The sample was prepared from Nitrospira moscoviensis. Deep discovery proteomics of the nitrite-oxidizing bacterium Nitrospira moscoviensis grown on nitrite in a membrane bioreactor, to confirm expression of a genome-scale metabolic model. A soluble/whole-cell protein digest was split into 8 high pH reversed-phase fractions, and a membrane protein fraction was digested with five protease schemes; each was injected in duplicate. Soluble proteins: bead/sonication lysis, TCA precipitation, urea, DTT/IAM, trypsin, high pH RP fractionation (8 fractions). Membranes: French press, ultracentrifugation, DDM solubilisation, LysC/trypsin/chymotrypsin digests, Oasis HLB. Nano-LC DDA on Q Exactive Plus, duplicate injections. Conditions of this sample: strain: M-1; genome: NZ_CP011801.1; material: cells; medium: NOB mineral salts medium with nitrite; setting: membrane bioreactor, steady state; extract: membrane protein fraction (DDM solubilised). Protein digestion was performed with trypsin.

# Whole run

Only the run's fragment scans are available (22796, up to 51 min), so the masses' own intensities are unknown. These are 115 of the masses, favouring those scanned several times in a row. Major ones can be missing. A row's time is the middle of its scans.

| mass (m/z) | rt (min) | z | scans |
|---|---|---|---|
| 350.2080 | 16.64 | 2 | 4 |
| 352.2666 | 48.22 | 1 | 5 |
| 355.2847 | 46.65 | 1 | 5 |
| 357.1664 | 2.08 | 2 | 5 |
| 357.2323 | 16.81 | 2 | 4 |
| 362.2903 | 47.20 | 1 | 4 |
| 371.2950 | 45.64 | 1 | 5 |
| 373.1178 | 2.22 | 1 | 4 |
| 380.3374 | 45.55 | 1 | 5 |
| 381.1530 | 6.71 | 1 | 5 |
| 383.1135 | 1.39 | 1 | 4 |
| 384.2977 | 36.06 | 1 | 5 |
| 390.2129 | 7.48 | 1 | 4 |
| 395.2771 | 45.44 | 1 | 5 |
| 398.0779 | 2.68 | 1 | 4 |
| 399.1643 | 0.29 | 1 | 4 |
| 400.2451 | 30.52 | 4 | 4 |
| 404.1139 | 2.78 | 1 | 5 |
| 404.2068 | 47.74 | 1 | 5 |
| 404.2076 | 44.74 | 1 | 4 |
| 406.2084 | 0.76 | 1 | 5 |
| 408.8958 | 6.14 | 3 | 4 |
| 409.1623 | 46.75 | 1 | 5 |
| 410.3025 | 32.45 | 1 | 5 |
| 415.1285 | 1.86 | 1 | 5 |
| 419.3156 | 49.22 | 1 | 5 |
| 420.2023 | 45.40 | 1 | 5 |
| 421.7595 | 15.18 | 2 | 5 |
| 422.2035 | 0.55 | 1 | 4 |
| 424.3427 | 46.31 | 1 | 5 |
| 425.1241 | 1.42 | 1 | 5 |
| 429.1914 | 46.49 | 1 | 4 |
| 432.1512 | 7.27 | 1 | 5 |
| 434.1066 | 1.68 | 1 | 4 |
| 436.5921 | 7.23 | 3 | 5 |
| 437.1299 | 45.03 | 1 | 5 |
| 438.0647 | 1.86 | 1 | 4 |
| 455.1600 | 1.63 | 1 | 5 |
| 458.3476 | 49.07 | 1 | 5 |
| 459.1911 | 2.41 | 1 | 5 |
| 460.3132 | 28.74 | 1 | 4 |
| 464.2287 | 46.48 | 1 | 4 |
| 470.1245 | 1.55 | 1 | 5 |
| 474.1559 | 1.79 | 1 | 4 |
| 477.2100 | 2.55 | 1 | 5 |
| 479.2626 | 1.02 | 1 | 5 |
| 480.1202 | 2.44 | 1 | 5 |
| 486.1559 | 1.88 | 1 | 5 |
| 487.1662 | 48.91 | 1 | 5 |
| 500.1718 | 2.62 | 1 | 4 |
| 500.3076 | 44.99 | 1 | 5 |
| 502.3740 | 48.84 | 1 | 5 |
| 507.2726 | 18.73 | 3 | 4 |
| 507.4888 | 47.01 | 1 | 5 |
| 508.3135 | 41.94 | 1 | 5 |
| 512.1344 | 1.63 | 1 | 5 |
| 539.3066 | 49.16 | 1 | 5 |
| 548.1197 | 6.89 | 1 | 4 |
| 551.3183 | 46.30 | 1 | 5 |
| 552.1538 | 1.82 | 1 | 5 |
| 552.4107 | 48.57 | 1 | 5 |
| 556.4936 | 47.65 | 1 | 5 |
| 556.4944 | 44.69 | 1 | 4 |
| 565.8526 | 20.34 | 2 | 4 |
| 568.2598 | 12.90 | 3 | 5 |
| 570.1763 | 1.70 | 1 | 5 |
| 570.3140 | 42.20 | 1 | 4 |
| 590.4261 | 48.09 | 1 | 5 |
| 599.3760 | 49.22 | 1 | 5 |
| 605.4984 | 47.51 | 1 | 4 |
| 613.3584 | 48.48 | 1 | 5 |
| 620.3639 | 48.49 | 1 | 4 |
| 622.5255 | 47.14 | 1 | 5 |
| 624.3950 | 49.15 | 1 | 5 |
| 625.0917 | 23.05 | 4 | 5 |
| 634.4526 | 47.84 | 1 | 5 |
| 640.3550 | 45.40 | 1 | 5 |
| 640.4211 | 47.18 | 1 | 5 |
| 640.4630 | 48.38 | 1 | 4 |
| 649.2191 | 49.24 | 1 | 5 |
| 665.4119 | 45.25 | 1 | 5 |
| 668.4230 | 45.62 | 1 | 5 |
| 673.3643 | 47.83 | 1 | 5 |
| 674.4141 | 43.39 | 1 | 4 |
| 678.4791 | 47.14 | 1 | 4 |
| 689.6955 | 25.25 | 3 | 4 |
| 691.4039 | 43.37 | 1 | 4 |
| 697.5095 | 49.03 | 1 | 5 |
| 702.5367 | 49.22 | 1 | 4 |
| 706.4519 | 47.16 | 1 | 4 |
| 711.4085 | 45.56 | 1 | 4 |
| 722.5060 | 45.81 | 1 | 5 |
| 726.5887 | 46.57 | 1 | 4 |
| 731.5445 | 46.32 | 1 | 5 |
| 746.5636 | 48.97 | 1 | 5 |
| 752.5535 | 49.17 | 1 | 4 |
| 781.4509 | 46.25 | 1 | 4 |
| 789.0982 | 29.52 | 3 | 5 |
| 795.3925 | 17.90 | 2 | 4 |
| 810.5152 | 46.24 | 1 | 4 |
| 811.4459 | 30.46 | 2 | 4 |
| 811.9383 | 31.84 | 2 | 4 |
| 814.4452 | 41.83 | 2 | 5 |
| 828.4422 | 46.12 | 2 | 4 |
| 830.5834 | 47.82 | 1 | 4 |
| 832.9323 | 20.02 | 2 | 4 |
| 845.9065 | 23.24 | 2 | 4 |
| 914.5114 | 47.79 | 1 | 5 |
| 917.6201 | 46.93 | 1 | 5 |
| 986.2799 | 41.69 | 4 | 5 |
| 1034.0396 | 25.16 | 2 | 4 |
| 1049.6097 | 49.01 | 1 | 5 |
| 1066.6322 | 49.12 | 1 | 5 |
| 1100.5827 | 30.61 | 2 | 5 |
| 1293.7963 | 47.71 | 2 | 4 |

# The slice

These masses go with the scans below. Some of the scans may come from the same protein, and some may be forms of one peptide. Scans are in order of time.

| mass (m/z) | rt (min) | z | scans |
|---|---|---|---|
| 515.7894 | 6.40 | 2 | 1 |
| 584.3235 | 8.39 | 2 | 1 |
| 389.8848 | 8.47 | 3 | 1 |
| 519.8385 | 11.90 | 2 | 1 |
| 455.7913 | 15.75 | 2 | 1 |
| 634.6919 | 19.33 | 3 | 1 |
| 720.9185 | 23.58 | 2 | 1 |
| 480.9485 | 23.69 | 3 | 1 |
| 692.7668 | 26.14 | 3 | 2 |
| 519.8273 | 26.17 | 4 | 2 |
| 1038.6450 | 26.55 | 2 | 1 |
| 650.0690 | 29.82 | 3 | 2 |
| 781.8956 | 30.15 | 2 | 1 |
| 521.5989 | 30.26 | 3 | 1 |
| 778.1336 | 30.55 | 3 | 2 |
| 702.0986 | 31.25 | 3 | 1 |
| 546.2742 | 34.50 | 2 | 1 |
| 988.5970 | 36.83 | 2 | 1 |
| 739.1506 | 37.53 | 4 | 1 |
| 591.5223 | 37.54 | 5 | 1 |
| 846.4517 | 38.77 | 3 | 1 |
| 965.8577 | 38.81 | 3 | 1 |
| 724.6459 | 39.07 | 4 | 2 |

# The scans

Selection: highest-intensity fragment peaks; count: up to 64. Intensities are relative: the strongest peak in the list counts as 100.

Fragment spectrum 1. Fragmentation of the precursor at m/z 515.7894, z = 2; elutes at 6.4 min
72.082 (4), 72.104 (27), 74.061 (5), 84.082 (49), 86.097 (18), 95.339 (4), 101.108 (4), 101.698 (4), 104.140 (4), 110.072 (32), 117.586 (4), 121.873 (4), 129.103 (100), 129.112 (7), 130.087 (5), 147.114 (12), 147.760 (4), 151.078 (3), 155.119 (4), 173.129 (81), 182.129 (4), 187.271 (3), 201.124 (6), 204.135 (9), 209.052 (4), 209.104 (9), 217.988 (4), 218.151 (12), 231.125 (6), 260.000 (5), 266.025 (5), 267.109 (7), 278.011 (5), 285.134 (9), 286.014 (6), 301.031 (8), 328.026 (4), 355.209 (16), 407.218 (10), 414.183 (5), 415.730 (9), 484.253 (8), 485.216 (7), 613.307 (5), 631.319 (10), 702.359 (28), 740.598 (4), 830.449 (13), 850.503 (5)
Fragment assignments: {"147.114": "y1 +K", "218.151": "y2 +A", "355.209": "y3 +H", "484.253": "y4 +E", "631.319": "y5 +F", "702.359": "y6 +A", "830.449": "y7 +K", "415.730": "y7²⁺", "201.124": "b2 +SI", "407.218": "b7²⁺", "129.103": "y1-H2O", "130.087": "y1-NH3", "613.307": "y5-H2O", "173.129": "a2", "209.104": "HA internal", "267.109": "EH internal", "485.216": "AFEH internal", "84.082": "K-NH3 immonium", "86.097": "L/I immonium", "101.108": "K immonium", "110.072": "H immonium"}
Peptide matches:
1) SIKAFEHAK (prob. 99%)
From: Large ribosomal subunit protein bL9 (rplI, A0A0K2G6G8)

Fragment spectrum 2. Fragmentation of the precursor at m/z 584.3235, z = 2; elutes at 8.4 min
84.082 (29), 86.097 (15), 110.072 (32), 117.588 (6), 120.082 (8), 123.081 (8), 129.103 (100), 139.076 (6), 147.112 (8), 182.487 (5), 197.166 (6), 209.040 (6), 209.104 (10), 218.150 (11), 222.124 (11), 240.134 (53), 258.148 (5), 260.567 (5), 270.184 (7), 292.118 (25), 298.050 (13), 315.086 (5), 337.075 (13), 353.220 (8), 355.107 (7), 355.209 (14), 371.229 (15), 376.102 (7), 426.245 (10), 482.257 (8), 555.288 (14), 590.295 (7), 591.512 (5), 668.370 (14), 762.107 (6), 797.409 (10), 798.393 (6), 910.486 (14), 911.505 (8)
Fragment assignments: {"147.112": "y1 +K", "218.150": "y2 +A", "355.209": "y3 +H", "426.245": "y4 +A", "555.288": "y5 +E", "668.370": "y6 +I", "797.409": "y7 +E", "910.486": "y8 +L", "258.148": "b2 +EK", "371.229": "b3 +L", "129.103": "y1-H2O", "240.134": "b2-H2O", "353.220": "b3-H2O", "482.257": "b4-H2O", "209.104": "AH internal", "84.082": "K-NH3 immonium", "86.097": "L/I immonium", "110.072": "H immonium"}
Peptide matches:
1) EKLEIEAHAK (prob. 99%)
From: Large ribosomal subunit protein bL9 (rplI, A0A0K2G6G8)

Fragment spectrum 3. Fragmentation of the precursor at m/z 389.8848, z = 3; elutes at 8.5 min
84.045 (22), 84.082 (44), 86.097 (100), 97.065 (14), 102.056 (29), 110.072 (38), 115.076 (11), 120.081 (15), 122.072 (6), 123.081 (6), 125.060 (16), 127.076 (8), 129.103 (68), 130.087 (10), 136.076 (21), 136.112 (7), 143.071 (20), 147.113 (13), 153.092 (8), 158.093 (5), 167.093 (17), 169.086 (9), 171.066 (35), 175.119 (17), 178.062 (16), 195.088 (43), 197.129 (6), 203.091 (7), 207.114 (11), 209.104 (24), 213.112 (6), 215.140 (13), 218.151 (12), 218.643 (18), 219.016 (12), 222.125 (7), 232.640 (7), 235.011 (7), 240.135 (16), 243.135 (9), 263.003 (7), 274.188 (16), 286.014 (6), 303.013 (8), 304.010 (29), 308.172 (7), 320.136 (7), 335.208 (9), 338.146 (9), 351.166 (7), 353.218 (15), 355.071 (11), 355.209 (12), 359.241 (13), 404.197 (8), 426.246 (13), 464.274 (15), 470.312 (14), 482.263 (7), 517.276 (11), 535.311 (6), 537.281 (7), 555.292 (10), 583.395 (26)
Same neutral mass as scan 2, at another charge and at about the same time. Shared peaks include that scan's y1, y2, y3, y4 and y5.
Fragment assignments: {"147.113": "y1 +K", "218.151": "y2 +A", "355.209": "y3 +H", "426.246": "y4 +A", "555.292": "y5 +E", "129.103": "y1-H2O", "130.087": "y1-NH3", "537.281": "y5-H2O", "240.135": "b2-H2O", "353.218": "b3-H2O", "482.263": "b4-H2O", "102.056": "a1", "320.136": "EAH-H2O internal", "338.146": "EAH internal", "84.045": "E-H2O immonium", "84.082": "K-NH3 immonium", "86.097": "L/I immonium", "110.072": "H immonium"}
Peptide matches:
1) EKLEIEAHAK (prob. 99%)
From: Large ribosomal subunit protein bL9 (rplI, A0A0K2G6G8)

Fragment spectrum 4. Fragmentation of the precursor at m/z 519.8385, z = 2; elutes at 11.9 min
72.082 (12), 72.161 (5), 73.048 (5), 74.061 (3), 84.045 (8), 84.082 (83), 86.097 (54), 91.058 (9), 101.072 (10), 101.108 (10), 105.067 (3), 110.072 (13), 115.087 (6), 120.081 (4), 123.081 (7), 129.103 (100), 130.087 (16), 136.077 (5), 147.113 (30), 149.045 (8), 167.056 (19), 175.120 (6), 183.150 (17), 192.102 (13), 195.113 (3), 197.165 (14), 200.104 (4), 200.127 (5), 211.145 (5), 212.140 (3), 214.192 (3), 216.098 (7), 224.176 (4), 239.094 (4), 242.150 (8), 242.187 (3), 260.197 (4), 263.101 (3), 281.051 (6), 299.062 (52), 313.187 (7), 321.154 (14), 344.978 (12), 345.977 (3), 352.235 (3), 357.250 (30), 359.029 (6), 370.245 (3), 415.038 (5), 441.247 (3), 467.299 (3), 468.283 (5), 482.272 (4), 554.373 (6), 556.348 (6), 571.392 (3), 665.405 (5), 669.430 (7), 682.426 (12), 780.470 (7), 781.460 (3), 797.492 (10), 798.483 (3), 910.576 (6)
Fragment assignments: {"147.113": "y1 +K", "260.197": "y2 +I", "357.250": "y3 +P", "556.348": "y5 +AQ", "669.430": "y6 +L", "797.492": "y7 +Q", "910.576": "y8 +I", "242.187": "b2 +KI", "370.245": "b3 +Q", "554.373": "b5 +LA", "682.426": "b6 +Q", "129.103": "y1-H2O", "130.087": "y1-NH3", "467.299": "y4-H2O", "468.283": "y4-NH3", "780.470": "y7-NH3", "224.176": "b2-H2O", "352.235": "b3-H2O", "665.405": "b6-NH3", "101.108": "a1", "214.192": "a2", "313.187": "QLA internal", "441.247": "QLAQ internal", "84.045": "Q-NH3 immonium", "84.082": "K-NH3 immonium", "86.097": "L/I immonium", "101.072": "Q immonium"}
Peptide matches:
1) KIQLAQPIK (prob. 99%)
From: Large ribosomal subunit protein bL9 (rplI, A0A0K2G6G8)

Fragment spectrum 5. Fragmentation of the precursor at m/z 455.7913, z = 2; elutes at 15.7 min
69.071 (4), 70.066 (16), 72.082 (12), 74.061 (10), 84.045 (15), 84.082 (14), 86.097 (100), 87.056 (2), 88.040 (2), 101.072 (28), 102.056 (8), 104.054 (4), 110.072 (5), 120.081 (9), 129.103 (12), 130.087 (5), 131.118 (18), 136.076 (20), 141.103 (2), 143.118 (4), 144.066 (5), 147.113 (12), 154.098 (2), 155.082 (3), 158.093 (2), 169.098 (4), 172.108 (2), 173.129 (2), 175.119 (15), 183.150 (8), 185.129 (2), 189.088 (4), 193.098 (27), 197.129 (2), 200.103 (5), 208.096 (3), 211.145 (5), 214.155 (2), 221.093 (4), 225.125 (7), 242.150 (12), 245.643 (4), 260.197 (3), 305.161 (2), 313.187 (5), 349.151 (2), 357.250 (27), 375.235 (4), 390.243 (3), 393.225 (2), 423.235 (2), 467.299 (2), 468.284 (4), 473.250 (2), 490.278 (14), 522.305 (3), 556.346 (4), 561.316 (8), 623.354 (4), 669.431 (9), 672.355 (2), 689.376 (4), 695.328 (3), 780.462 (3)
Relative to scan 4, the neutral mass is about 128.09 Da lighter. Recurring here: scan 4's y1, y2, y3, y5 and y6. Moved by the same mass: scan 4's b3 to 242.150 (b2 here).
Fragment assignments: {"147.113": "y1 +K", "260.197": "y2 +I", "357.250": "y3 +P", "556.346": "y5 +AQ", "669.431": "y6 +L", "242.150": "b2 +IQ", "129.103": "y1-H2O", "130.087": "y1-NH3", "467.299": "y4-H2O", "468.284": "y4-NH3", "780.462": "y7-NH3", "225.125": "b2-NH3", "214.155": "a2", "313.187": "QLA internal", "70.066": "P immonium", "84.045": "Q-NH3 immonium", "84.082": "K-NH3 immonium", "86.097": "L/I immonium", "101.072": "Q immonium"}
Peptide matches:
1) IQLAQPIK (prob. 99%)
From: Large ribosomal subunit protein bL9 (rplI, A0A0K2G6G8)

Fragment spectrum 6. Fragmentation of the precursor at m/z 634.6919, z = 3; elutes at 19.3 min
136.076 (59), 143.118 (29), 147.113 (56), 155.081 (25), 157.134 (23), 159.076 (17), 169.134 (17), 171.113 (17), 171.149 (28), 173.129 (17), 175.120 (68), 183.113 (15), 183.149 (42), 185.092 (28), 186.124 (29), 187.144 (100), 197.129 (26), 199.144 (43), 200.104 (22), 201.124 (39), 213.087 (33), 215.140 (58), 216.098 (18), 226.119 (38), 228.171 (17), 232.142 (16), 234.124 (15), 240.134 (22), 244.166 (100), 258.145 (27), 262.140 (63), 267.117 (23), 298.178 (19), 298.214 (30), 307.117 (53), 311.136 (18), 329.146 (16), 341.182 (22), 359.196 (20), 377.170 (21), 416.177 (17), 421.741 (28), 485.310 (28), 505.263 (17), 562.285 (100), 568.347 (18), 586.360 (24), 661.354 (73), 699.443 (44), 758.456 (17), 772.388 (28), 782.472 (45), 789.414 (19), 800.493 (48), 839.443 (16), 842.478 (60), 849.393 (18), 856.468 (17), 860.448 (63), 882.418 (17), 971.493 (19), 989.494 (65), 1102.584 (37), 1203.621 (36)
Fragment assignments: {"147.113": "y1 +K", "262.140": "y2 +D", "377.170": "y3 +D", "505.263": "y4 +K", "562.285": "y5 +G", "661.354": "y6 +V", "789.414": "y7 +Q", "860.448": "y8 +A", "989.494": "y9 +E", "1102.584": "y10 +I", "1203.621": "y11 +T", "228.171": "b2 +KV", "485.310": "b5 +SAV", "586.360": "b6 +T", "699.443": "b7 +L", "800.493": "b8 +T", "772.388": "y7-NH3", "971.493": "y9-H2O", "298.178": "b3-NH3", "568.347": "b6-H2O", "782.472": "b8-H2O", "240.134": "VSA-H2O internal", "258.145": "VSA internal", "311.136": "EAQ-H2O internal", "329.146": "EAQ internal", "359.196": "SAVT internal", "416.177": "GKDD internal"}
Peptide matches:
1) KVSAVTLTIEAQVGKDDK (prob. 99%)
From: Large ribosomal subunit protein bL9 (rplI, A0A0K2G6G8)

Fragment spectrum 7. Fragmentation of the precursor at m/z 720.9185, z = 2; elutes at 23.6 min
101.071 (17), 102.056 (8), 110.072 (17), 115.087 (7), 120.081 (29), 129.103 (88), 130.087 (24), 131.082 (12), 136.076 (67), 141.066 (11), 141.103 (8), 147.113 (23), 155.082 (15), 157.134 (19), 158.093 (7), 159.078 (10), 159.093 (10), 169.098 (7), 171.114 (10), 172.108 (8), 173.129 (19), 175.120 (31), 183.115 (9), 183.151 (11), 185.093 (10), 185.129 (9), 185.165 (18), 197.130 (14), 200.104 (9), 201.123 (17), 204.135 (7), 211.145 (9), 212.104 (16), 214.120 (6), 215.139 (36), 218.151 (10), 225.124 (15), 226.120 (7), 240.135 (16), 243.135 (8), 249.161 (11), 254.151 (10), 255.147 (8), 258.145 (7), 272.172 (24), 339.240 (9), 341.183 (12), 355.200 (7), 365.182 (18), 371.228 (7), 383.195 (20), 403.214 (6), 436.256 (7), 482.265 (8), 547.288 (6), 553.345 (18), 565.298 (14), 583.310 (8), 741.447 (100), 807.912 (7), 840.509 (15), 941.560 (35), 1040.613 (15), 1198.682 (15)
Fragment assignments: {"175.120": "y1 +R", "272.172": "y2 +P", "403.214": "y3 +M", "741.447": "y6 +PIK", "371.228": "y6²⁺", "840.509": "y7 +V", "941.560": "y8 +T", "1198.682": "y11 +GTV", "243.135": "b2 +EL", "158.093": "y1-NH3", "255.147": "y2-NH3", "225.124": "b2-H2O", "383.195": "b4-H2O", "482.265": "b5-H2O", "583.310": "b6-H2O", "102.056": "a1", "215.139": "a2", "240.135": "GTV-H2O internal", "258.145": "GTV internal", "339.240": "PIK internal"}
Peptide matches:
1) ELGTVTVPIKMPR (prob. 99%)
From: Large ribosomal subunit protein bL9 (rplI, A0A0K2G6G8)

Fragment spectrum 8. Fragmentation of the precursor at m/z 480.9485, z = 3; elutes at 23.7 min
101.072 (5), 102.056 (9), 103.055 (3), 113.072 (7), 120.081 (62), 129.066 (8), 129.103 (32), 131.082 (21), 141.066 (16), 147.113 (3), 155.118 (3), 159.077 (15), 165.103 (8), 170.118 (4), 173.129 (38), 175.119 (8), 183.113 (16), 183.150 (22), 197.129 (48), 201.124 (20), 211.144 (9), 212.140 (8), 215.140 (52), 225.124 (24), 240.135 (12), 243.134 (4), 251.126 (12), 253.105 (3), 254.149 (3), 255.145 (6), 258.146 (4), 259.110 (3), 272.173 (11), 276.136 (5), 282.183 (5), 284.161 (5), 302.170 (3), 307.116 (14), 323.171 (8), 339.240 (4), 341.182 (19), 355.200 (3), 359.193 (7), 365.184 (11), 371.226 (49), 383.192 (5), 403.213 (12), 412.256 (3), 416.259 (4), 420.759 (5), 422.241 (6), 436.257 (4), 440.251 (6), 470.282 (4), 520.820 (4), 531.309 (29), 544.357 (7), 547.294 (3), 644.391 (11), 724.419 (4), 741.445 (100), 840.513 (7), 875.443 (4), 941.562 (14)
The same neutral mass as scan 7, at another charge and at about the same time. Shared peaks include that scan's b2, y1, y2, y3, y6, y6²⁺, y7 and y8.
Fragment assignments: {"175.119": "y1 +R", "272.173": "y2 +P", "403.213": "y3 +M", "531.309": "y4 +K", "644.391": "y5 +I", "741.445": "y6 +P", "371.226": "y6²⁺", "840.513": "y7 +V", "420.759": "y7²⁺", "941.562": "y8 +T", "520.820": "y9²⁺ +V", "243.134": "b2 +EL", "255.145": "y2-NH3", "724.419": "y6-NH3", "225.124": "b2-H2O", "383.192": "b4-H2O", "102.056": "a1", "215.140": "a2", "131.082": "GT-CO internal", "141.066": "GT-H2O internal", "159.077": "GT internal", "173.129": "TV-CO internal", "183.113": "TV-H2O internal", "183.150": "PI-CO internal", "197.129": "VP internal", "201.124": "TV internal", "211.144": "PI internal", "240.135": "GTV-H2O internal", "258.146": "GTV internal", "284.161": "TVT-H2O internal", "302.170": "TVT internal", "339.240": "PIK internal", "359.193": "GTVT internal", "470.282": "PIKM internal"}
Peptide matches:
1) ELGTVTVPIKMPR (prob. 99%)
From: Large ribosomal subunit protein bL9 (rplI, A0A0K2G6G8)

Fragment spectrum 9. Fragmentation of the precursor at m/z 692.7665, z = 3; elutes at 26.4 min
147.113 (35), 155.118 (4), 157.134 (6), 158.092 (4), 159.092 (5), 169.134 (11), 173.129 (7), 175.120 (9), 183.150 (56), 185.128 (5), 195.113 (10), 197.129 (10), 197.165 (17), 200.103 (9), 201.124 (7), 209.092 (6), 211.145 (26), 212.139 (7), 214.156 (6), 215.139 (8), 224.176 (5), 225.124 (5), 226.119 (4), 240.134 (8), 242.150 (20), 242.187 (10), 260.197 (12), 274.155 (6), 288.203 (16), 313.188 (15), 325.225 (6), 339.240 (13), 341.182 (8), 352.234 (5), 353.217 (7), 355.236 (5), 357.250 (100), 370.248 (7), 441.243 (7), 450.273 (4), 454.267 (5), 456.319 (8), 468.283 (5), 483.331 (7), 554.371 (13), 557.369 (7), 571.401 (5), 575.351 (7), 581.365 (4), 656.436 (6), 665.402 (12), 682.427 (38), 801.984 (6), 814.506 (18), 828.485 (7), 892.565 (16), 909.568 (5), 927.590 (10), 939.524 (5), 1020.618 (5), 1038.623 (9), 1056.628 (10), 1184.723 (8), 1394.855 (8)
Against scan 4, this peptide measures about 1037.62 Da heavier. Recurring here: scan 4's b2, b3, b5, b6, y1, y2 and y3.
Fragment assignments: {"147.113": "y1 +K", "260.197": "y2 +I", "357.250": "y3 +P", "456.319": "y4 +V", "557.369": "y5 +T", "656.436": "y6 +V", "814.506": "y8 +GT", "927.590": "y9 +L", "1056.628": "y10 +E", "1184.723": "y11 +K", "1394.855": "y13 +PI", "242.187": "b2 +KI", "370.248": "b3 +Q", "483.331": "b4 +L", "554.371": "b5 +A", "682.427": "b6 +Q", "892.565": "b8 +PI", "575.351": "b10²⁺ +KE", "339.240": "y3-H2O", "1038.623": "y10-H2O", "224.176": "b2-H2O", "352.234": "b3-H2O", "353.217": "b3-NH3", "665.402": "b6-NH3", "801.984": "b15-H2O²⁺", "157.134": "LA-CO internal", "169.134": "VP-CO internal", "173.129": "TV-CO internal", "183.150": "PI-CO internal", "185.128": "LA internal", "197.129": "VP internal", "200.103": "AQ internal", "201.124": "TV internal", "211.145": "PI internal", "214.156": "IQ-CO internal", "226.119": "QP internal", "242.150": "IQ internal", "313.188": "QLA internal", "355.236": "IQL internal", "468.283": "PIKE internal", "581.365": "PIKEL internal"}
Peptide matches:
1) KIQLAQPIKELGTVTVPIK (prob. 99%)
From: Large ribosomal subunit protein bL9 (rplI, A0A0K2G6G8)

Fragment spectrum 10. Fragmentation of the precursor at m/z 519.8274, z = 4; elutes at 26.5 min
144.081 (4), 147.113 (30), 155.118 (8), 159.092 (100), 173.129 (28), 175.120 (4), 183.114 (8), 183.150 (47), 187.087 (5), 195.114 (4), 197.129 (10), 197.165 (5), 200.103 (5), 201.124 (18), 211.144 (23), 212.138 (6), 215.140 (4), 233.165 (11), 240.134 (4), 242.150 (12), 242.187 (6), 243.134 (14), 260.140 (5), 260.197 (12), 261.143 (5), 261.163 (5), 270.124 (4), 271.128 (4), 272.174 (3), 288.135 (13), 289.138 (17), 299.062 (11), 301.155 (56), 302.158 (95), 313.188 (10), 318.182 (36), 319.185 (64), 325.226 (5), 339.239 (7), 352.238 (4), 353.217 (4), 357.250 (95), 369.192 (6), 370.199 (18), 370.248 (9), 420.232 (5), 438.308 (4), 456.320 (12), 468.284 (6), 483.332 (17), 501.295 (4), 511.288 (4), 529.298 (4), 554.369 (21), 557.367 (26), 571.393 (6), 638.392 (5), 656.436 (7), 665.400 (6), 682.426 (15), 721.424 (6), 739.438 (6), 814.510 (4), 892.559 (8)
Same neutral mass as scan 9, in a different charge state and at about the same time. Recurring here: that scan's b8, y1, y2, y3, y4, y5, y6 and y8.
Fragment assignments: {"147.113": "y1 +K", "260.197": "y2 +I", "357.250": "y3 +P", "456.320": "y4 +V", "557.367": "y5 +T", "656.436": "y6 +V", "814.510": "y8 +GT", "242.187": "b2 +KI", "370.248": "b3 +Q", "483.332": "b4 +L", "554.369": "b5 +A", "682.426": "b6 +Q", "892.559": "b8 +PI", "339.239": "y3-H2O", "438.308": "y4-H2O", "352.238": "b3-H2O", "353.217": "b3-NH3", "233.165": "b4-H2O²⁺", "665.400": "b6-NH3", "313.188": "QLA internal", "468.284": "PIKE internal", "638.392": "PIKELG internal"}
Peptide matches:
1) KIQLAQPIKELGTVTVPIK (prob. 99%)
From: Large ribosomal subunit protein bL9 (rplI, A0A0K2G6G8)

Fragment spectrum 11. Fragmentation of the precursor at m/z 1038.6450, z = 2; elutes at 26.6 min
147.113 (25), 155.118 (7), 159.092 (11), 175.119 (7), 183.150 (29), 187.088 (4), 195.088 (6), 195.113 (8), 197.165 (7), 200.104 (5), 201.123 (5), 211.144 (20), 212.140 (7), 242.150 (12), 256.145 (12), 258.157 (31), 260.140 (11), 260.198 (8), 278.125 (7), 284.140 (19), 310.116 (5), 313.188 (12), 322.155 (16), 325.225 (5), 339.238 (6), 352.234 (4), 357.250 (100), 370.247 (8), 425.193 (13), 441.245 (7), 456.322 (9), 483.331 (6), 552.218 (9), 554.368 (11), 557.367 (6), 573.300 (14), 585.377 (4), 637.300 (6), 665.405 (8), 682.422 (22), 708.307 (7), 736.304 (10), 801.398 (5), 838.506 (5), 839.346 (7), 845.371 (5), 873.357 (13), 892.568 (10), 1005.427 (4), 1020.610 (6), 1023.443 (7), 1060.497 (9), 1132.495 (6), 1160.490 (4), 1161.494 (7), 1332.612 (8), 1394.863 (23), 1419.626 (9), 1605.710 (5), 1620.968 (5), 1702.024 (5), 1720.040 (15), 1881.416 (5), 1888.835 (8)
The same neutral mass as scan 9, at another charge and at about the same time. The peaks in common include that scan's b6, b8, y1, y2, y3, y4, y5 and y13.
Fragment assignments: {"147.113": "y1 +K", "260.198": "y2 +I", "357.250": "y3 +P", "456.322": "y4 +V", "557.367": "y5 +T", "1394.863": "y13", "370.247": "b3 +KIQ", "483.331": "b4 +L", "554.368": "b5 +A", "682.422": "b6 +Q", "892.568": "b8 +PI", "1620.968": "b15", "1720.040": "b16 +V", "339.238": "y3-H2O", "352.234": "b3-H2O", "665.405": "b6-NH3", "1702.024": "b16-H2O", "313.188": "QLA internal", "441.245": "QLAQ internal"}
Peptide matches:
1) KIQLAQPIKELGTVTVPIK (prob. 99%)
From: Large ribosomal subunit protein bL9 (rplI, A0A0K2G6G8)

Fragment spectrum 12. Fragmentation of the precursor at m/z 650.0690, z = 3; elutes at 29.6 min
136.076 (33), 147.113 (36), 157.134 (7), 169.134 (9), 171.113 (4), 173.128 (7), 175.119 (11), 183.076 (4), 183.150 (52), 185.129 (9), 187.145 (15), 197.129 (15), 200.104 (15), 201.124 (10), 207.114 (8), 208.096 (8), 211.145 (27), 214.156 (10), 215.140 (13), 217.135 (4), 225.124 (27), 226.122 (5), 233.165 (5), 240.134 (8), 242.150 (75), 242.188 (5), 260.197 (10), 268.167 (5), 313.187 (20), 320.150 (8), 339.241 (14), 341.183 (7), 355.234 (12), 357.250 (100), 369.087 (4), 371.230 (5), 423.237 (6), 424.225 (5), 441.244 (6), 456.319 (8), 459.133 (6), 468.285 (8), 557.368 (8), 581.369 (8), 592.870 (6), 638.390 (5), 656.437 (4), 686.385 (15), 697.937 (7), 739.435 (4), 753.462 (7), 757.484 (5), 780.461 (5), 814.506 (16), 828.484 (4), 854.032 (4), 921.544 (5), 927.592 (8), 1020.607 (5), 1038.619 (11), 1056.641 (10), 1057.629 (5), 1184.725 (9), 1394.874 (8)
Against scan 11, the neutral mass is about 128.09 Da lighter. Shared peaks include that scan's y1, y2, y3, y4, y5 and y13. Shifted by that mass: scan 11's b3 to 242.150 (b2 here), b4 to 355.234 (b3 here).
Fragment assignments: {"147.113": "y1 +K", "260.197": "y2 +I", "357.250": "y3 +P", "456.319": "y4 +V", "557.368": "y5 +T", "656.437": "y6 +V", "757.484": "y7 +T", "814.506": "y8 +G", "927.592": "y9 +L", "1056.641": "y10 +E", "1184.725": "y11 +K", "592.870": "y11²⁺", "1394.874": "y13 +PI", "697.937": "y13²⁺", "854.032": "y16²⁺ +LAQ", "242.150": "b2 +IQ", "355.234": "b3 +L", "242.188": "y2-H2O", "339.241": "y3-H2O", "1038.619": "y10-H2O", "225.124": "b2-NH3", "214.156": "a2", "157.134": "LA-CO internal", "169.134": "VP-CO internal", "171.113": "LG internal", "173.128": "TV-CO internal", "183.150": "PI-CO internal", "185.129": "LA internal", "197.129": "VP internal", "200.104": "AQ internal", "201.124": "TV internal", "211.145": "PI internal", "226.122": "QP internal", "313.187": "QLA internal", "371.230": "IKE internal", "441.244": "QLAQ internal", "468.285": "PIKE internal", "581.369": "PIKEL internal", "638.390": "PIKELG internal"}
Peptide matches:
1) IQLAQPIKELGTVTVPIK (prob. 99%)
From: Large ribosomal subunit protein bL9 (rplI, A0A0K2G6G8)

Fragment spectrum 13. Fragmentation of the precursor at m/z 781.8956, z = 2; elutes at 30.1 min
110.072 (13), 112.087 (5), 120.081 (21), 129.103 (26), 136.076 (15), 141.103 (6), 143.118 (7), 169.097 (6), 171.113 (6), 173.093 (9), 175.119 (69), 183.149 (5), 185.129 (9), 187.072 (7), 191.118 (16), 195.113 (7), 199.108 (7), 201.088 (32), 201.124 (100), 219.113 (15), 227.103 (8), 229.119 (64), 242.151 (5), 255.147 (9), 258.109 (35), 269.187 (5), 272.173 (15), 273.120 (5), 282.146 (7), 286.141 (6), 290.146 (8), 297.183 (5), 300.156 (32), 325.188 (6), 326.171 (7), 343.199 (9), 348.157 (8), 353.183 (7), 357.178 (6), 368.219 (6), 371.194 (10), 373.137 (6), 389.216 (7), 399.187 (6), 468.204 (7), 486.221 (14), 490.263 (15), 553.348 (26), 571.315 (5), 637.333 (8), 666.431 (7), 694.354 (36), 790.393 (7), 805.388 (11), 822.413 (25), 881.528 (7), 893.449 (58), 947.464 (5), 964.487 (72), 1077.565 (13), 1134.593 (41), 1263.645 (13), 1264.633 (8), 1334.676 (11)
Fragment assignments: {"175.119": "y1 +R", "290.146": "y2 +D", "389.216": "y3 +V", "490.263": "y4 +T", "637.333": "y5 +F", "694.354": "y6 +G", "822.413": "y7 +Q", "893.449": "y8 +A", "964.487": "y9 +A", "1077.565": "y10 +L", "1134.593": "y11 +G", "1263.645": "y12 +E", "1334.676": "y13 +A", "229.119": "b2 +DI", "300.156": "b3 +A", "486.221": "b5 +EG", "273.120": "y2-NH3", "805.388": "y7-NH3", "947.464": "y9-NH3", "282.146": "b3-H2O", "201.124": "a2", "143.118": "GL-CO internal", "171.113": "GL internal", "173.093": "AE-CO internal", "185.129": "IA internal", "187.072": "EG internal", "201.088": "AE internal", "242.151": "GLA internal", "258.109": "AEG internal", "371.194": "IAEG internal", "112.087": "R-NH3 immonium", "120.081": "F immonium"}
Peptide matches:
1) DIAEGLAAQGFTVDR (prob. 99%)
From: Large ribosomal subunit protein bL9 (rplI, A0A0K2G6G8)

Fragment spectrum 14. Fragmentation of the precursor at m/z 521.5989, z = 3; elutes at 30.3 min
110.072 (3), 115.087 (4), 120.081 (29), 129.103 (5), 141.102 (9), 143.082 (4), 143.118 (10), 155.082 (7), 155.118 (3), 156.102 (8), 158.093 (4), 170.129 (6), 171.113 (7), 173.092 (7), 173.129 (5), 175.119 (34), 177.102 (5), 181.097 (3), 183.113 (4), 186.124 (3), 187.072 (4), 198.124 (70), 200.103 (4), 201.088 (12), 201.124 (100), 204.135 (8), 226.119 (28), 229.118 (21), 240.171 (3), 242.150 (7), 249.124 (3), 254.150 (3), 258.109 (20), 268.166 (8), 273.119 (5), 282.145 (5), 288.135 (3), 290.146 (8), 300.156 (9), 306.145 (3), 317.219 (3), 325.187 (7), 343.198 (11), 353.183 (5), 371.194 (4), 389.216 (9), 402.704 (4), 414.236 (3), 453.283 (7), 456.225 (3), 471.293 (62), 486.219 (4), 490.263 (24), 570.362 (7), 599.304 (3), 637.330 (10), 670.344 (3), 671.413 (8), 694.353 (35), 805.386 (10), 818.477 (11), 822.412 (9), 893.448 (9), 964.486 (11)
Same neutral mass as scan 13, in a different charge state and at about the same time. Recurring here: that scan's y2, y3, y4, y5, y6, y7, y8 and y9.
Fragment assignments: {"175.119": "y1 +R", "290.146": "y2 +D", "389.216": "y3 +V", "490.263": "y4 +T", "637.330": "y5 +F", "694.353": "y6 +G", "822.412": "y7 +Q", "893.448": "y8 +A", "964.486": "y9 +A", "229.118": "b2 +DI", "300.156": "b3 +A", "486.219": "b5 +EG", "599.304": "b6 +L", "670.344": "b7 +A", "158.093": "y1-NH3", "273.119": "y2-NH3", "805.386": "y7-NH3", "402.704": "y7-H2O²⁺", "282.145": "b3-H2O", "201.124": "a2", "115.087": "AA-CO internal", "143.082": "AA internal", "143.118": "GL-CO internal", "171.113": "GL internal", "173.092": "AE-CO internal", "187.072": "EG internal", "200.103": "AQ internal", "201.088": "AE internal", "242.150": "GLA internal", "249.124": "FT internal", "258.109": "AEG internal", "288.135": "GFT-H2O internal", "306.145": "GFT internal", "371.194": "IAEG internal", "120.081": "F immonium"}
Peptide matches:
1) DIAEGLAAQGFTVDR (prob. 99%)
From: Large ribosomal subunit protein bL9 (rplI, A0A0K2G6G8)

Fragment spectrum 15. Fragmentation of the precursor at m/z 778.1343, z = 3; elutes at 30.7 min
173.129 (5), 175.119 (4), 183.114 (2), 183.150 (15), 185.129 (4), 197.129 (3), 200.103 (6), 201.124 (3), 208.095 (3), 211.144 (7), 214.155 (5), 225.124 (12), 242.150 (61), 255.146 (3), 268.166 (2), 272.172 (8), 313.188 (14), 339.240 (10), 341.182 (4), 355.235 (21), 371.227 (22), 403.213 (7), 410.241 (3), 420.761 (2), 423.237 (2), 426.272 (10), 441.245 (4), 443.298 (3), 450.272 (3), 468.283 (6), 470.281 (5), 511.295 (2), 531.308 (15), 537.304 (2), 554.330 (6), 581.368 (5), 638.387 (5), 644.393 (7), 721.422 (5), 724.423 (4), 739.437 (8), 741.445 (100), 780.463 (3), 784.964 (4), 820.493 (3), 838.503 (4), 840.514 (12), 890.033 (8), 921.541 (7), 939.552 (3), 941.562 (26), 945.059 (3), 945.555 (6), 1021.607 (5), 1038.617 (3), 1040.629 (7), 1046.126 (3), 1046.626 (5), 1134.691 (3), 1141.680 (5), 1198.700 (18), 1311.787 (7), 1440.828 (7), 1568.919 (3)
Relative to scan 12, this peptide measures about 384.20 Da heavier. Recurring here: that scan's b2 and b3. Moved by the same mass: that scan's y1 to 531.308 (y4 here), y2 to 644.393 (y5 here), y3 to 741.445 (y6 here), y4 to 840.514 (y7 here), y5 to 941.562 (y8 here).
Fragment assignments: {"175.119": "y1 +R", "272.172": "y2 +P", "403.213": "y3 +M", "531.308": "y4 +K", "644.393": "y5 +I", "741.445": "y6 +P", "371.227": "y6²⁺", "840.514": "y7 +V", "420.761": "y7²⁺", "941.562": "y8 +T", "1040.629": "y9 +V", "1141.680": "y10 +T", "1198.700": "y11 +G", "1311.787": "y12 +L", "1440.828": "y13 +E", "1568.919": "y14 +K", "784.964": "y14²⁺", "890.033": "y16²⁺ +PI", "1046.126": "y19²⁺ +LAQ", "242.150": "b2 +IQ", "355.235": "b3 +L", "426.272": "b4 +A", "554.330": "b5 +Q", "1021.607": "b9", "1134.691": "b10 +L", "255.146": "y2-NH3", "724.423": "y6-NH3", "945.059": "y17-H2O²⁺", "945.555": "y17-NH3²⁺", "225.124": "b2-NH3", "537.304": "b5-NH3", "214.155": "a2", "173.129": "TV-CO internal", "183.114": "TV-H2O internal", "183.150": "PI-CO internal", "185.129": "LA internal", "197.129": "VP internal", "200.103": "AQ internal", "201.124": "TV internal", "211.144": "PI internal", "313.188": "QLA internal", "339.240": "PIK internal", "410.241": "LAQP internal", "441.245": "QLAQ internal", "468.283": "PIKE internal", "470.281": "PIKM internal", "581.368": "PIKEL internal", "638.387": "PIKELG internal", "1046.626": "y19²⁺ M+1"}
Peptide matches:
1) IQLAQPIKELGTVTVPIKMPR (prob. 99%)
From: Large ribosomal subunit protein bL9 (rplI, A0A0K2G6G8)

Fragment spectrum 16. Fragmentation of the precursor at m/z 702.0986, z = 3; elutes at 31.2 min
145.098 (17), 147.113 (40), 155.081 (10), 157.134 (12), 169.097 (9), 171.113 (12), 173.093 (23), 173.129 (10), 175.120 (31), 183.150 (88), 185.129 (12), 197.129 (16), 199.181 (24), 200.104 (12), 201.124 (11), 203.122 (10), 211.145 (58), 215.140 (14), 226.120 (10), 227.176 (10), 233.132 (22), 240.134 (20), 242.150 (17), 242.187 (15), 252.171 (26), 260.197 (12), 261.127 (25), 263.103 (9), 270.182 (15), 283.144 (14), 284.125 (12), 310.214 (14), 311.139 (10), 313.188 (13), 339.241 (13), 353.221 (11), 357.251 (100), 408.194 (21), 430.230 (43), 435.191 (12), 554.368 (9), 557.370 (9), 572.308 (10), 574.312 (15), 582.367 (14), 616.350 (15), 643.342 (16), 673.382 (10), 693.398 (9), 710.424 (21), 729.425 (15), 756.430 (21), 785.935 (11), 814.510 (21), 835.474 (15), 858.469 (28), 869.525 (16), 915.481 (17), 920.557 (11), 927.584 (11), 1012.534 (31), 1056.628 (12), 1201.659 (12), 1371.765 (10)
Relative to scan 10, the neutral mass is about 27.99 Da heavier. The peaks in common include scan 10's y1, y2, y3, y5 and y8. Moved by the same mass: scan 10's b2 to 270.182, b5 to 582.367, b6 to 710.424, b8 to 920.557.
Fragment assignments: {"147.113": "y1 +K", "260.197": "y2 +I", "357.251": "y3 +P", "557.370": "y5 +TV", "814.510": "y8 +GTV", "927.584": "y9 +L", "1056.628": "y10 +E", "270.182": "b2 +[Formyl]-KI", "582.367": "b5 +QLA", "710.424": "b6 +Q", "920.557": "b8 +PI", "339.241": "y3-H2O", "252.171": "b2-H2O", "693.398": "b6-NH3", "242.187": "a2", "554.368": "a5", "310.214": "VPI internal", "313.188": "QLA internal"}
Peptide matches:
1) [Formyl]-KIQLAQPIKELGTVTVPIK (prob. 70%)
From: Large ribosomal subunit protein bL9 (rplI, A0A0K2G6G8), if the peptide is right

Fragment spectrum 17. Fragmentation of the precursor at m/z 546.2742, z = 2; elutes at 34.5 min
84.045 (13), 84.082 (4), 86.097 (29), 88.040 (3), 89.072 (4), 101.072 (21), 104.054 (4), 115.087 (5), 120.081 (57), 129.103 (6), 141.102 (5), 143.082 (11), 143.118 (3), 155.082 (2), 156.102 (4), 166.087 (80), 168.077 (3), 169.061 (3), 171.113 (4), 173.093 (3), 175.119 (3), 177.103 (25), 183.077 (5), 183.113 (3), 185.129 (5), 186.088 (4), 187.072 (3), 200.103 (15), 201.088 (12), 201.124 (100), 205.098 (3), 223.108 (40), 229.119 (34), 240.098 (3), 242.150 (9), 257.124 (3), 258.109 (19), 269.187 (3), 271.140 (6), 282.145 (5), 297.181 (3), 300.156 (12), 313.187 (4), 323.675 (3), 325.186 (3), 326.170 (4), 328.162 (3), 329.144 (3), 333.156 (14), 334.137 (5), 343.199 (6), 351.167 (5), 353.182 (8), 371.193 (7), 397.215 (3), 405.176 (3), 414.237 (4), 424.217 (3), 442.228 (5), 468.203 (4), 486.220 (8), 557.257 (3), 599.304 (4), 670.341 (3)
Compared with scan 14, the neutral mass is about 471.24 Da lighter. Shared peaks include that scan's b2, b3, b5, b6 and b7. Moved by the same mass: scan 14's y5 to 166.087 (y1 here), y6 to 223.108 (y2 here), y7 to 351.167 (y3 here).
Fragment assignments: {"166.087": "y1 +F", "223.108": "y2 +G", "351.167": "y3 +Q", "229.119": "b2 +DI", "300.156": "b3 +A", "486.220": "b5 +EG", "599.304": "b6 +L", "670.341": "b7 +A", "205.098": "y2-H2O", "333.156": "y3-H2O", "334.137": "y3-NH3", "405.176": "y4-NH3", "282.145": "b3-H2O", "88.040": "a1", "201.124": "a2", "115.087": "AA-CO internal", "143.082": "AA internal", "143.118": "GL-CO internal", "169.061": "EG-H2O internal", "171.113": "GL internal", "173.093": "AE-CO internal", "183.077": "AE-H2O internal", "185.129": "IA internal", "186.088": "QG internal", "187.072": "EG internal", "200.103": "AQ internal", "201.088": "AE internal", "240.098": "AEG-H2O internal", "242.150": "GLA internal", "257.124": "AQG internal", "258.109": "AEG internal", "271.140": "AAQ internal", "313.187": "GLAA internal", "328.162": "AAQG internal", "371.193": "IAEG internal", "84.045": "E-H2O immonium", "86.097": "L/I immonium", "101.072": "Q immonium", "120.081": "F immonium"}
Peptide matches:
1) DIAEGLAAQGF (prob. 99%)
From: Large ribosomal subunit protein bL9 (rplI, A0A0K2G6G8)

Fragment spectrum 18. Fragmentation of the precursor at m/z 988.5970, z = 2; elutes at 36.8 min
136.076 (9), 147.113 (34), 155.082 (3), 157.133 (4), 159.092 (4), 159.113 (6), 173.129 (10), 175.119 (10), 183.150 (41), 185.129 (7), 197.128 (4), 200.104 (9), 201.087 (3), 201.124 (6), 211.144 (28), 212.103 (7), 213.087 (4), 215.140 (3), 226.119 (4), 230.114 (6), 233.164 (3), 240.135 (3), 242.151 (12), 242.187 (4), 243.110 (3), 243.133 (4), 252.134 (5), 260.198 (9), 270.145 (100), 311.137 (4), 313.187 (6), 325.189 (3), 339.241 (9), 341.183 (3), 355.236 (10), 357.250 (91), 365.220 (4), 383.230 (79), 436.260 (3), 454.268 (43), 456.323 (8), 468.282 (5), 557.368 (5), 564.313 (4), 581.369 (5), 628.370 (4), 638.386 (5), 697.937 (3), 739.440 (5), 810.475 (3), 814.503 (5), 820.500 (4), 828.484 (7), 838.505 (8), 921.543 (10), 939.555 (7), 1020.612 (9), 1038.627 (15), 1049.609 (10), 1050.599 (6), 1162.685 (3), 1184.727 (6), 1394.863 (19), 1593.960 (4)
Against scan 12, the neutral mass is about 27.99 Da heavier. Recurring here: scan 12's y2, y3, y4, y5, y8, y11, y13 and y13²⁺. Moved by the same mass: that scan's b2 to 270.145, b3 to 383.230.
Fragment assignments: {"147.113": "y1 +K", "260.198": "y2 +I", "357.250": "y3 +P", "456.323": "y4 +V", "557.368": "y5 +T", "814.503": "y8 +GTV", "1184.727": "y11 +KEL", "1394.863": "y13 +PI", "697.937": "y13²⁺", "1593.960": "y15 +AQ", "270.145": "b2 +[Formyl]-IQ", "383.230": "b3 +L", "454.268": "b4 +A", "1049.609": "b9", "1162.685": "b10 +L", "810.475": "b15²⁺", "242.187": "y2-H2O", "339.241": "y3-H2O", "1038.627": "y10-H2O", "252.134": "b2-H2O", "365.220": "b3-H2O", "436.260": "b4-H2O", "564.313": "b5-H2O", "242.151": "a2", "355.236": "a3", "157.133": "LA-CO internal", "173.129": "TV-CO internal", "183.150": "PI-CO internal", "185.129": "LA internal", "197.128": "VP internal", "200.104": "AQ internal", "201.124": "TV internal", "211.144": "PI internal", "215.140": "EL-CO internal", "226.119": "QP internal", "243.133": "EL internal", "313.187": "QLA internal", "468.282": "PIKE internal", "581.369": "PIKEL internal", "638.386": "PIKELG internal"}
Peptide matches:
1) [Formyl]-IQLAQPIKELGTVTVPIK (prob. 90%)
From: Large ribosomal subunit protein bL9 (rplI, A0A0K2G6G8)

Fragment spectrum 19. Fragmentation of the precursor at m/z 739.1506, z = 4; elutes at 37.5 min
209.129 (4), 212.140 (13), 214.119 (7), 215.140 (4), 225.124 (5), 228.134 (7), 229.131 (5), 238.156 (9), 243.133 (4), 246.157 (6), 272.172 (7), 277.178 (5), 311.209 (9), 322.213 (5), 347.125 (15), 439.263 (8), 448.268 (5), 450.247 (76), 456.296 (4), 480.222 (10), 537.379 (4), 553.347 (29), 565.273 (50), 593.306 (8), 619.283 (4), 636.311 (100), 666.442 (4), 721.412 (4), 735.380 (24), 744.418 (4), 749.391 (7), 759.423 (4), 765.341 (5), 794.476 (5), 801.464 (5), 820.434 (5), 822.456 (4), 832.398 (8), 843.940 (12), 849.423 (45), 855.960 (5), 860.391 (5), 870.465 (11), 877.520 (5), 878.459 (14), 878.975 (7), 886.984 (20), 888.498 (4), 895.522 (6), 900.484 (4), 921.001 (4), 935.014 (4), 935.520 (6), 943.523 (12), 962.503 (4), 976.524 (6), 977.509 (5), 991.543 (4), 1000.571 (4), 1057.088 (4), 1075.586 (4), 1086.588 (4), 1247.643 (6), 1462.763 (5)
Fragment assignments: {"246.157": "y2 +AR", "450.247": "y4 +GF", "565.273": "y5 +D", "636.311": "y6 +A", "735.380": "y7 +V", "849.423": "y8 +N", "962.503": "y9 +I", "1075.586": "y10 +L", "1247.643": "y12 +GD", "749.391": "y14²⁺ +HL", "855.960": "y17²⁺ +GVG", "900.484": "b7", "229.131": "y2-NH3", "619.283": "y6-NH3", "832.398": "y8-NH3", "214.119": "NV internal", "215.140": "TL internal", "225.124": "LE-H2O internal", "228.134": "IN internal", "243.133": "LE internal"}
Peptide matches:
1) [Acetyl]-M[Oxidation]KVILQETLEGVGHLGDLINVADGFAR (prob. 85%)
From: Large ribosomal subunit protein bL9 (rplI, A0A0K2G6G8)

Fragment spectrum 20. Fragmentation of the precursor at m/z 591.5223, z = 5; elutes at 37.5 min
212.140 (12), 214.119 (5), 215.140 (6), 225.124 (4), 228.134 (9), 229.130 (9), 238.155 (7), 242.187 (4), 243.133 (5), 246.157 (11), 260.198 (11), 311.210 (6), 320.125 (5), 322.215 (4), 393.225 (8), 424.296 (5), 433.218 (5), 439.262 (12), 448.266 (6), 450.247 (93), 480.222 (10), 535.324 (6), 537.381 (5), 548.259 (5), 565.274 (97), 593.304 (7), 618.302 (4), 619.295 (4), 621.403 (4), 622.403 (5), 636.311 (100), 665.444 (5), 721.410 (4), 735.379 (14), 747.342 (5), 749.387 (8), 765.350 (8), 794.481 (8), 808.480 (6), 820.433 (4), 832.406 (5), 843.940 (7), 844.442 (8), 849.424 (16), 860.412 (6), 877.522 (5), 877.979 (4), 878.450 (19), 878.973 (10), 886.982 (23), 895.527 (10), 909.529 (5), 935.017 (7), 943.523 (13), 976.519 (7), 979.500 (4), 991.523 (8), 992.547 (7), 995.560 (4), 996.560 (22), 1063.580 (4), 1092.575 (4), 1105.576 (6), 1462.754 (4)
Same neutral mass as scan 19, in a different charge state and at about the same time. Recurring here: scan 19's y2, y4, y5, y6, y7 and y8.
Fragment assignments: {"246.157": "y2 +AR", "393.225": "y3 +F", "450.247": "y4 +G", "565.274": "y5 +D", "636.311": "y6 +A", "735.379": "y7 +V", "849.424": "y8 +N", "229.130": "y2-NH3", "433.218": "y4-NH3", "618.302": "y6-H2O", "214.119": "NV internal", "215.140": "TL internal", "225.124": "LE-H2O internal", "228.134": "IN internal", "243.133": "LE internal", "320.125": "DGF internal"}
Peptide matches:
1) [Acetyl]-M[Oxidation]KVILQETLEGVGHLGDLINVADGFAR (prob. 85%)
From: Large ribosomal subunit protein bL9 (rplI, A0A0K2G6G8)

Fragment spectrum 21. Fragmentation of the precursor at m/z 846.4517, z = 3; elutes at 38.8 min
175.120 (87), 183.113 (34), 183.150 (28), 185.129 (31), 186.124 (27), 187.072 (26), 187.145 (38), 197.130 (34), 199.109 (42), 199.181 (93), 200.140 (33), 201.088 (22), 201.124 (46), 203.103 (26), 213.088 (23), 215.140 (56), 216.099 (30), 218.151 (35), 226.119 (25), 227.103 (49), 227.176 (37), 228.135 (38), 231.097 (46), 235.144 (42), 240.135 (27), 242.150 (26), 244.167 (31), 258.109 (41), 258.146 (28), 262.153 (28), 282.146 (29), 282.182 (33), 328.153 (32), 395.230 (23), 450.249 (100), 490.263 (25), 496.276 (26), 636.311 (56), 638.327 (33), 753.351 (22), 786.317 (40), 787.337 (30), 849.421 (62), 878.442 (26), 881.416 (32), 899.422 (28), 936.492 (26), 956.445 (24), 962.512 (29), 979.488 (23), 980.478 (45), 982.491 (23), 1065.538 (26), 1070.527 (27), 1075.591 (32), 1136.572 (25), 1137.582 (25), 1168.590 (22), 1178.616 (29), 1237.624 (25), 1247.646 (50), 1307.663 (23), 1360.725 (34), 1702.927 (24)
Compared with scan 19, this peptide measures about 416.24 Da lighter. Shared peaks include that scan's y4, y6, y8, y9, y10 and y12.
Fragment assignments: {"175.120": "y1 +R", "450.249": "y4 +GFA", "636.311": "y6 +AD", "849.421": "y8 +NV", "962.512": "y9 +I", "1075.591": "y10 +L", "1247.646": "y12 +GD", "1360.725": "y13 +L", "227.176": "b2 +IL", "199.181": "a2"}
Peptide matches:
1) ILQETLEGVGHLGDLINVADGFAR (prob. 90%)
From: Large ribosomal subunit protein bL9 (rplI, A0A0K2G6G8)

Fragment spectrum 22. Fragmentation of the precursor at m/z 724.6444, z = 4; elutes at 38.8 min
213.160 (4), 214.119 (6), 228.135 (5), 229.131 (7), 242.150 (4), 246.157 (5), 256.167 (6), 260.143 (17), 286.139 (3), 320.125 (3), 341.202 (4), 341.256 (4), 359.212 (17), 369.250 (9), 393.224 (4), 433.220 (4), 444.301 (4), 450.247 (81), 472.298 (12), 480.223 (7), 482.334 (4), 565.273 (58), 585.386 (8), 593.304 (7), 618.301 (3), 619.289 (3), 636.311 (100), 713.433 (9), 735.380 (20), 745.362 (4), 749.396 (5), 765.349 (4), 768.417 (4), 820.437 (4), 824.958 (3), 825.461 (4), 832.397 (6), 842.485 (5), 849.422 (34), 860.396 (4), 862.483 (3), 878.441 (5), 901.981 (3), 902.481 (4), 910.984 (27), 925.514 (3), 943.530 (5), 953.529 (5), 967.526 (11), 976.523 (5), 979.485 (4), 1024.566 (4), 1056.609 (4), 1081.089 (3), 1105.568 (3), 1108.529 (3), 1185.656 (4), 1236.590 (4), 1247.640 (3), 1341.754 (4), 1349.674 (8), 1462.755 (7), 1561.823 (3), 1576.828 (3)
Against scan 21, this peptide measures about 358.22 Da heavier. Shared peaks include scan 21's y4, y6, y8 and y12. Moved by the same mass: scan 21's b2 to 585.386 (b5 here).
Fragment assignments: {"246.157": "y2 +AR", "393.224": "y3 +F", "450.247": "y4 +G", "565.273": "y5 +D", "636.311": "y6 +A", "735.380": "y7 +V", "849.422": "y8 +N", "1247.640": "y12", "749.396": "y14²⁺ +HL", "260.143": "b2 +MK", "359.212": "b3 +V", "472.298": "b4 +I", "585.386": "b5 +L", "713.433": "b6 +Q", "842.485": "b7 +E", "943.530": "b8 +T", "1056.609": "b9 +L", "1185.656": "b10 +E", "1341.754": "b12 +GV", "768.417": "b14²⁺ +GH", "824.958": "b15²⁺ +L", "910.984": "b17²⁺ +GD", "967.526": "b18²⁺ +L", "1081.089": "b20²⁺ +IN", "229.131": "y2-NH3", "433.220": "y4-NH3", "618.301": "y6-H2O", "619.289": "y6-NH3", "832.397": "y8-NH3", "341.202": "b3-H2O", "825.461": "b7-NH3", "925.514": "b8-H2O", "901.981": "b17-H2O²⁺", "444.301": "a4", "213.160": "VI internal", "214.119": "NV internal", "228.135": "IN internal", "242.150": "LQ internal", "286.139": "EGV internal", "320.125": "DGF internal", "341.256": "KVI internal", "902.481": "b17-H2O²⁺ M+1"}
Peptide matches:
1) MKVILQETLEGVGHLGDLINVADGFAR (prob. 99%)
From: Large ribosomal subunit protein bL9 (rplI, A0A0K2G6G8)

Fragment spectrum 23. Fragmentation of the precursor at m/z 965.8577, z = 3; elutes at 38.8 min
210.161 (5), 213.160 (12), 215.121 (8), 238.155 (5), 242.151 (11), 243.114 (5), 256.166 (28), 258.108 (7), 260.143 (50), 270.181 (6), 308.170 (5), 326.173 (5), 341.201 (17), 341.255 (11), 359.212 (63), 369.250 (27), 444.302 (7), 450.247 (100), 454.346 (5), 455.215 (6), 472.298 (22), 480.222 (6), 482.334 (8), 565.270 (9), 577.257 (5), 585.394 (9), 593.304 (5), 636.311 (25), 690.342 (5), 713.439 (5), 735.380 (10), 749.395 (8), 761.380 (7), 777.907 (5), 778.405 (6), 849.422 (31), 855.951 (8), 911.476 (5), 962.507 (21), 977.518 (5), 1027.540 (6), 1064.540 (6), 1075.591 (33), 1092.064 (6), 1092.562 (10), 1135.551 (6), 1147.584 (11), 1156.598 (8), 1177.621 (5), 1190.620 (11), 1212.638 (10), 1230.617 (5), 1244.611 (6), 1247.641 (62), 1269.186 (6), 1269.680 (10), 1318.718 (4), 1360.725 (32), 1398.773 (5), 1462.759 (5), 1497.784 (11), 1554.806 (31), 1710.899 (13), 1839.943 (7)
The same neutral mass as scan 22, at another charge and at about the same time. Shared peaks include scan 22's b6, y4, y5, y6, y7, y8, y12 and y14²⁺.
Fragment assignments: {"450.247": "y4", "565.270": "y5 +D", "636.311": "y6 +A", "735.380": "y7 +V", "849.422": "y8 +N", "962.507": "y9 +I", "1075.591": "y10 +L", "1190.620": "y11 +D", "1247.641": "y12 +G", "1360.725": "y13 +L", "1497.784": "y14 +H", "749.395": "y14²⁺", "1554.806": "y15 +G", "777.907": "y15²⁺", "1710.899": "y17 +GV", "855.951": "y17²⁺", "1839.943": "y18 +E", "1027.540": "y20²⁺ +TL", "1092.064": "y21²⁺ +E", "1212.638": "y23²⁺ +LQ", "1269.186": "y24²⁺ +I", "1318.718": "y25²⁺ +V", "260.143": "b2 +MK", "359.212": "b3 +V", "472.298": "b4 +I", "713.439": "b6 +LQ", "1398.773": "b13", "1230.617": "y12-NH3", "911.476": "y18-H2O²⁺", "1147.584": "y22-NH3²⁺", "243.114": "b2-NH3", "341.201": "b3-H2O", "444.302": "a4", "213.160": "VI internal", "242.151": "LQ internal", "258.108": "QE internal", "308.170": "GHL internal", "341.255": "KVI internal", "778.405": "y15²⁺ M+1", "1092.562": "y21²⁺ M+1", "1269.680": "y24²⁺ M+1"}
Peptide matches:
1) MKVILQETLEGVGHLGDLINVADGFAR (prob. 99%)
From: Large ribosomal subunit protein bL9 (rplI, A0A0K2G6G8)

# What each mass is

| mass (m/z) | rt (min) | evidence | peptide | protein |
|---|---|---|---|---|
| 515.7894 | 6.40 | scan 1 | SIKAFEHAK | rplI |
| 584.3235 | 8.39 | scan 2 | EKLEIEAHAK | rplI |
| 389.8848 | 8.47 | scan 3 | EKLEIEAHAK | rplI |
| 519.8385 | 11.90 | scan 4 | KIQLAQPIK | rplI |
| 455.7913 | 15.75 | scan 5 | IQLAQPIK | rplI |
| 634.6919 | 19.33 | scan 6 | KVSAVTLTIEAQVGKDDK | rplI |
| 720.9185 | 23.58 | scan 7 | ELGTVTVPIKMPR | rplI |
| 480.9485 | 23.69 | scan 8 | ELGTVTVPIKMPR | rplI |
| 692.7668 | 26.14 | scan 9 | KIQLAQPIKELGTVTVPIK | rplI |
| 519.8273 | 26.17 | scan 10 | KIQLAQPIKELGTVTVPIK | rplI |
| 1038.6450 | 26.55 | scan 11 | KIQLAQPIKELGTVTVPIK | rplI |
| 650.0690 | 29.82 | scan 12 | IQLAQPIKELGTVTVPIK | rplI |
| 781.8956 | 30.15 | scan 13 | DIAEGLAAQGFTVDR | rplI |
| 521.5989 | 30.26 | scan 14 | DIAEGLAAQGFTVDR | rplI |
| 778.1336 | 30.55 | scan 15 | IQLAQPIKELGTVTVPIKMPR | rplI |
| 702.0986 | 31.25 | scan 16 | [Formyl]-KIQLAQPIKELGTVTVPIK (uncertain) | rplI, if the peptide is right |
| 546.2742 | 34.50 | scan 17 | DIAEGLAAQGF | rplI |
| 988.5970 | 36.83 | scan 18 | [Formyl]-IQLAQPIKELGTVTVPIK | rplI |
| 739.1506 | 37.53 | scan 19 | [Acetyl]-M[Oxidation]KVILQETLEGVGHLGDLINVADGFAR | rplI |
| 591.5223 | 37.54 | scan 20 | [Acetyl]-M[Oxidation]KVILQETLEGVGHLGDLINVADGFAR | rplI |
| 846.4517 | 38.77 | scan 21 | ILQETLEGVGHLGDLINVADGFAR | rplI |
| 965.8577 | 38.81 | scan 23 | MKVILQETLEGVGHLGDLINVADGFAR | rplI |
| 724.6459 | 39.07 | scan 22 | MKVILQETLEGVGHLGDLINVADGFAR | rplI |

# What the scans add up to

- Scans 1, 2, 3, 4, 5, 6, 7, 8, 9, 10, 11, 12, 13, 14, 15, 17, 18, 19, 20, 21, 22 and 23: 13 peptides of Large ribosomal subunit protein bL9 (rplI, A0A0K2G6G8). These scans cover residues 1-27, 43-51, 61-88, 97-111 and 113-134 of its 158 residues. Scan 16 may belong here too.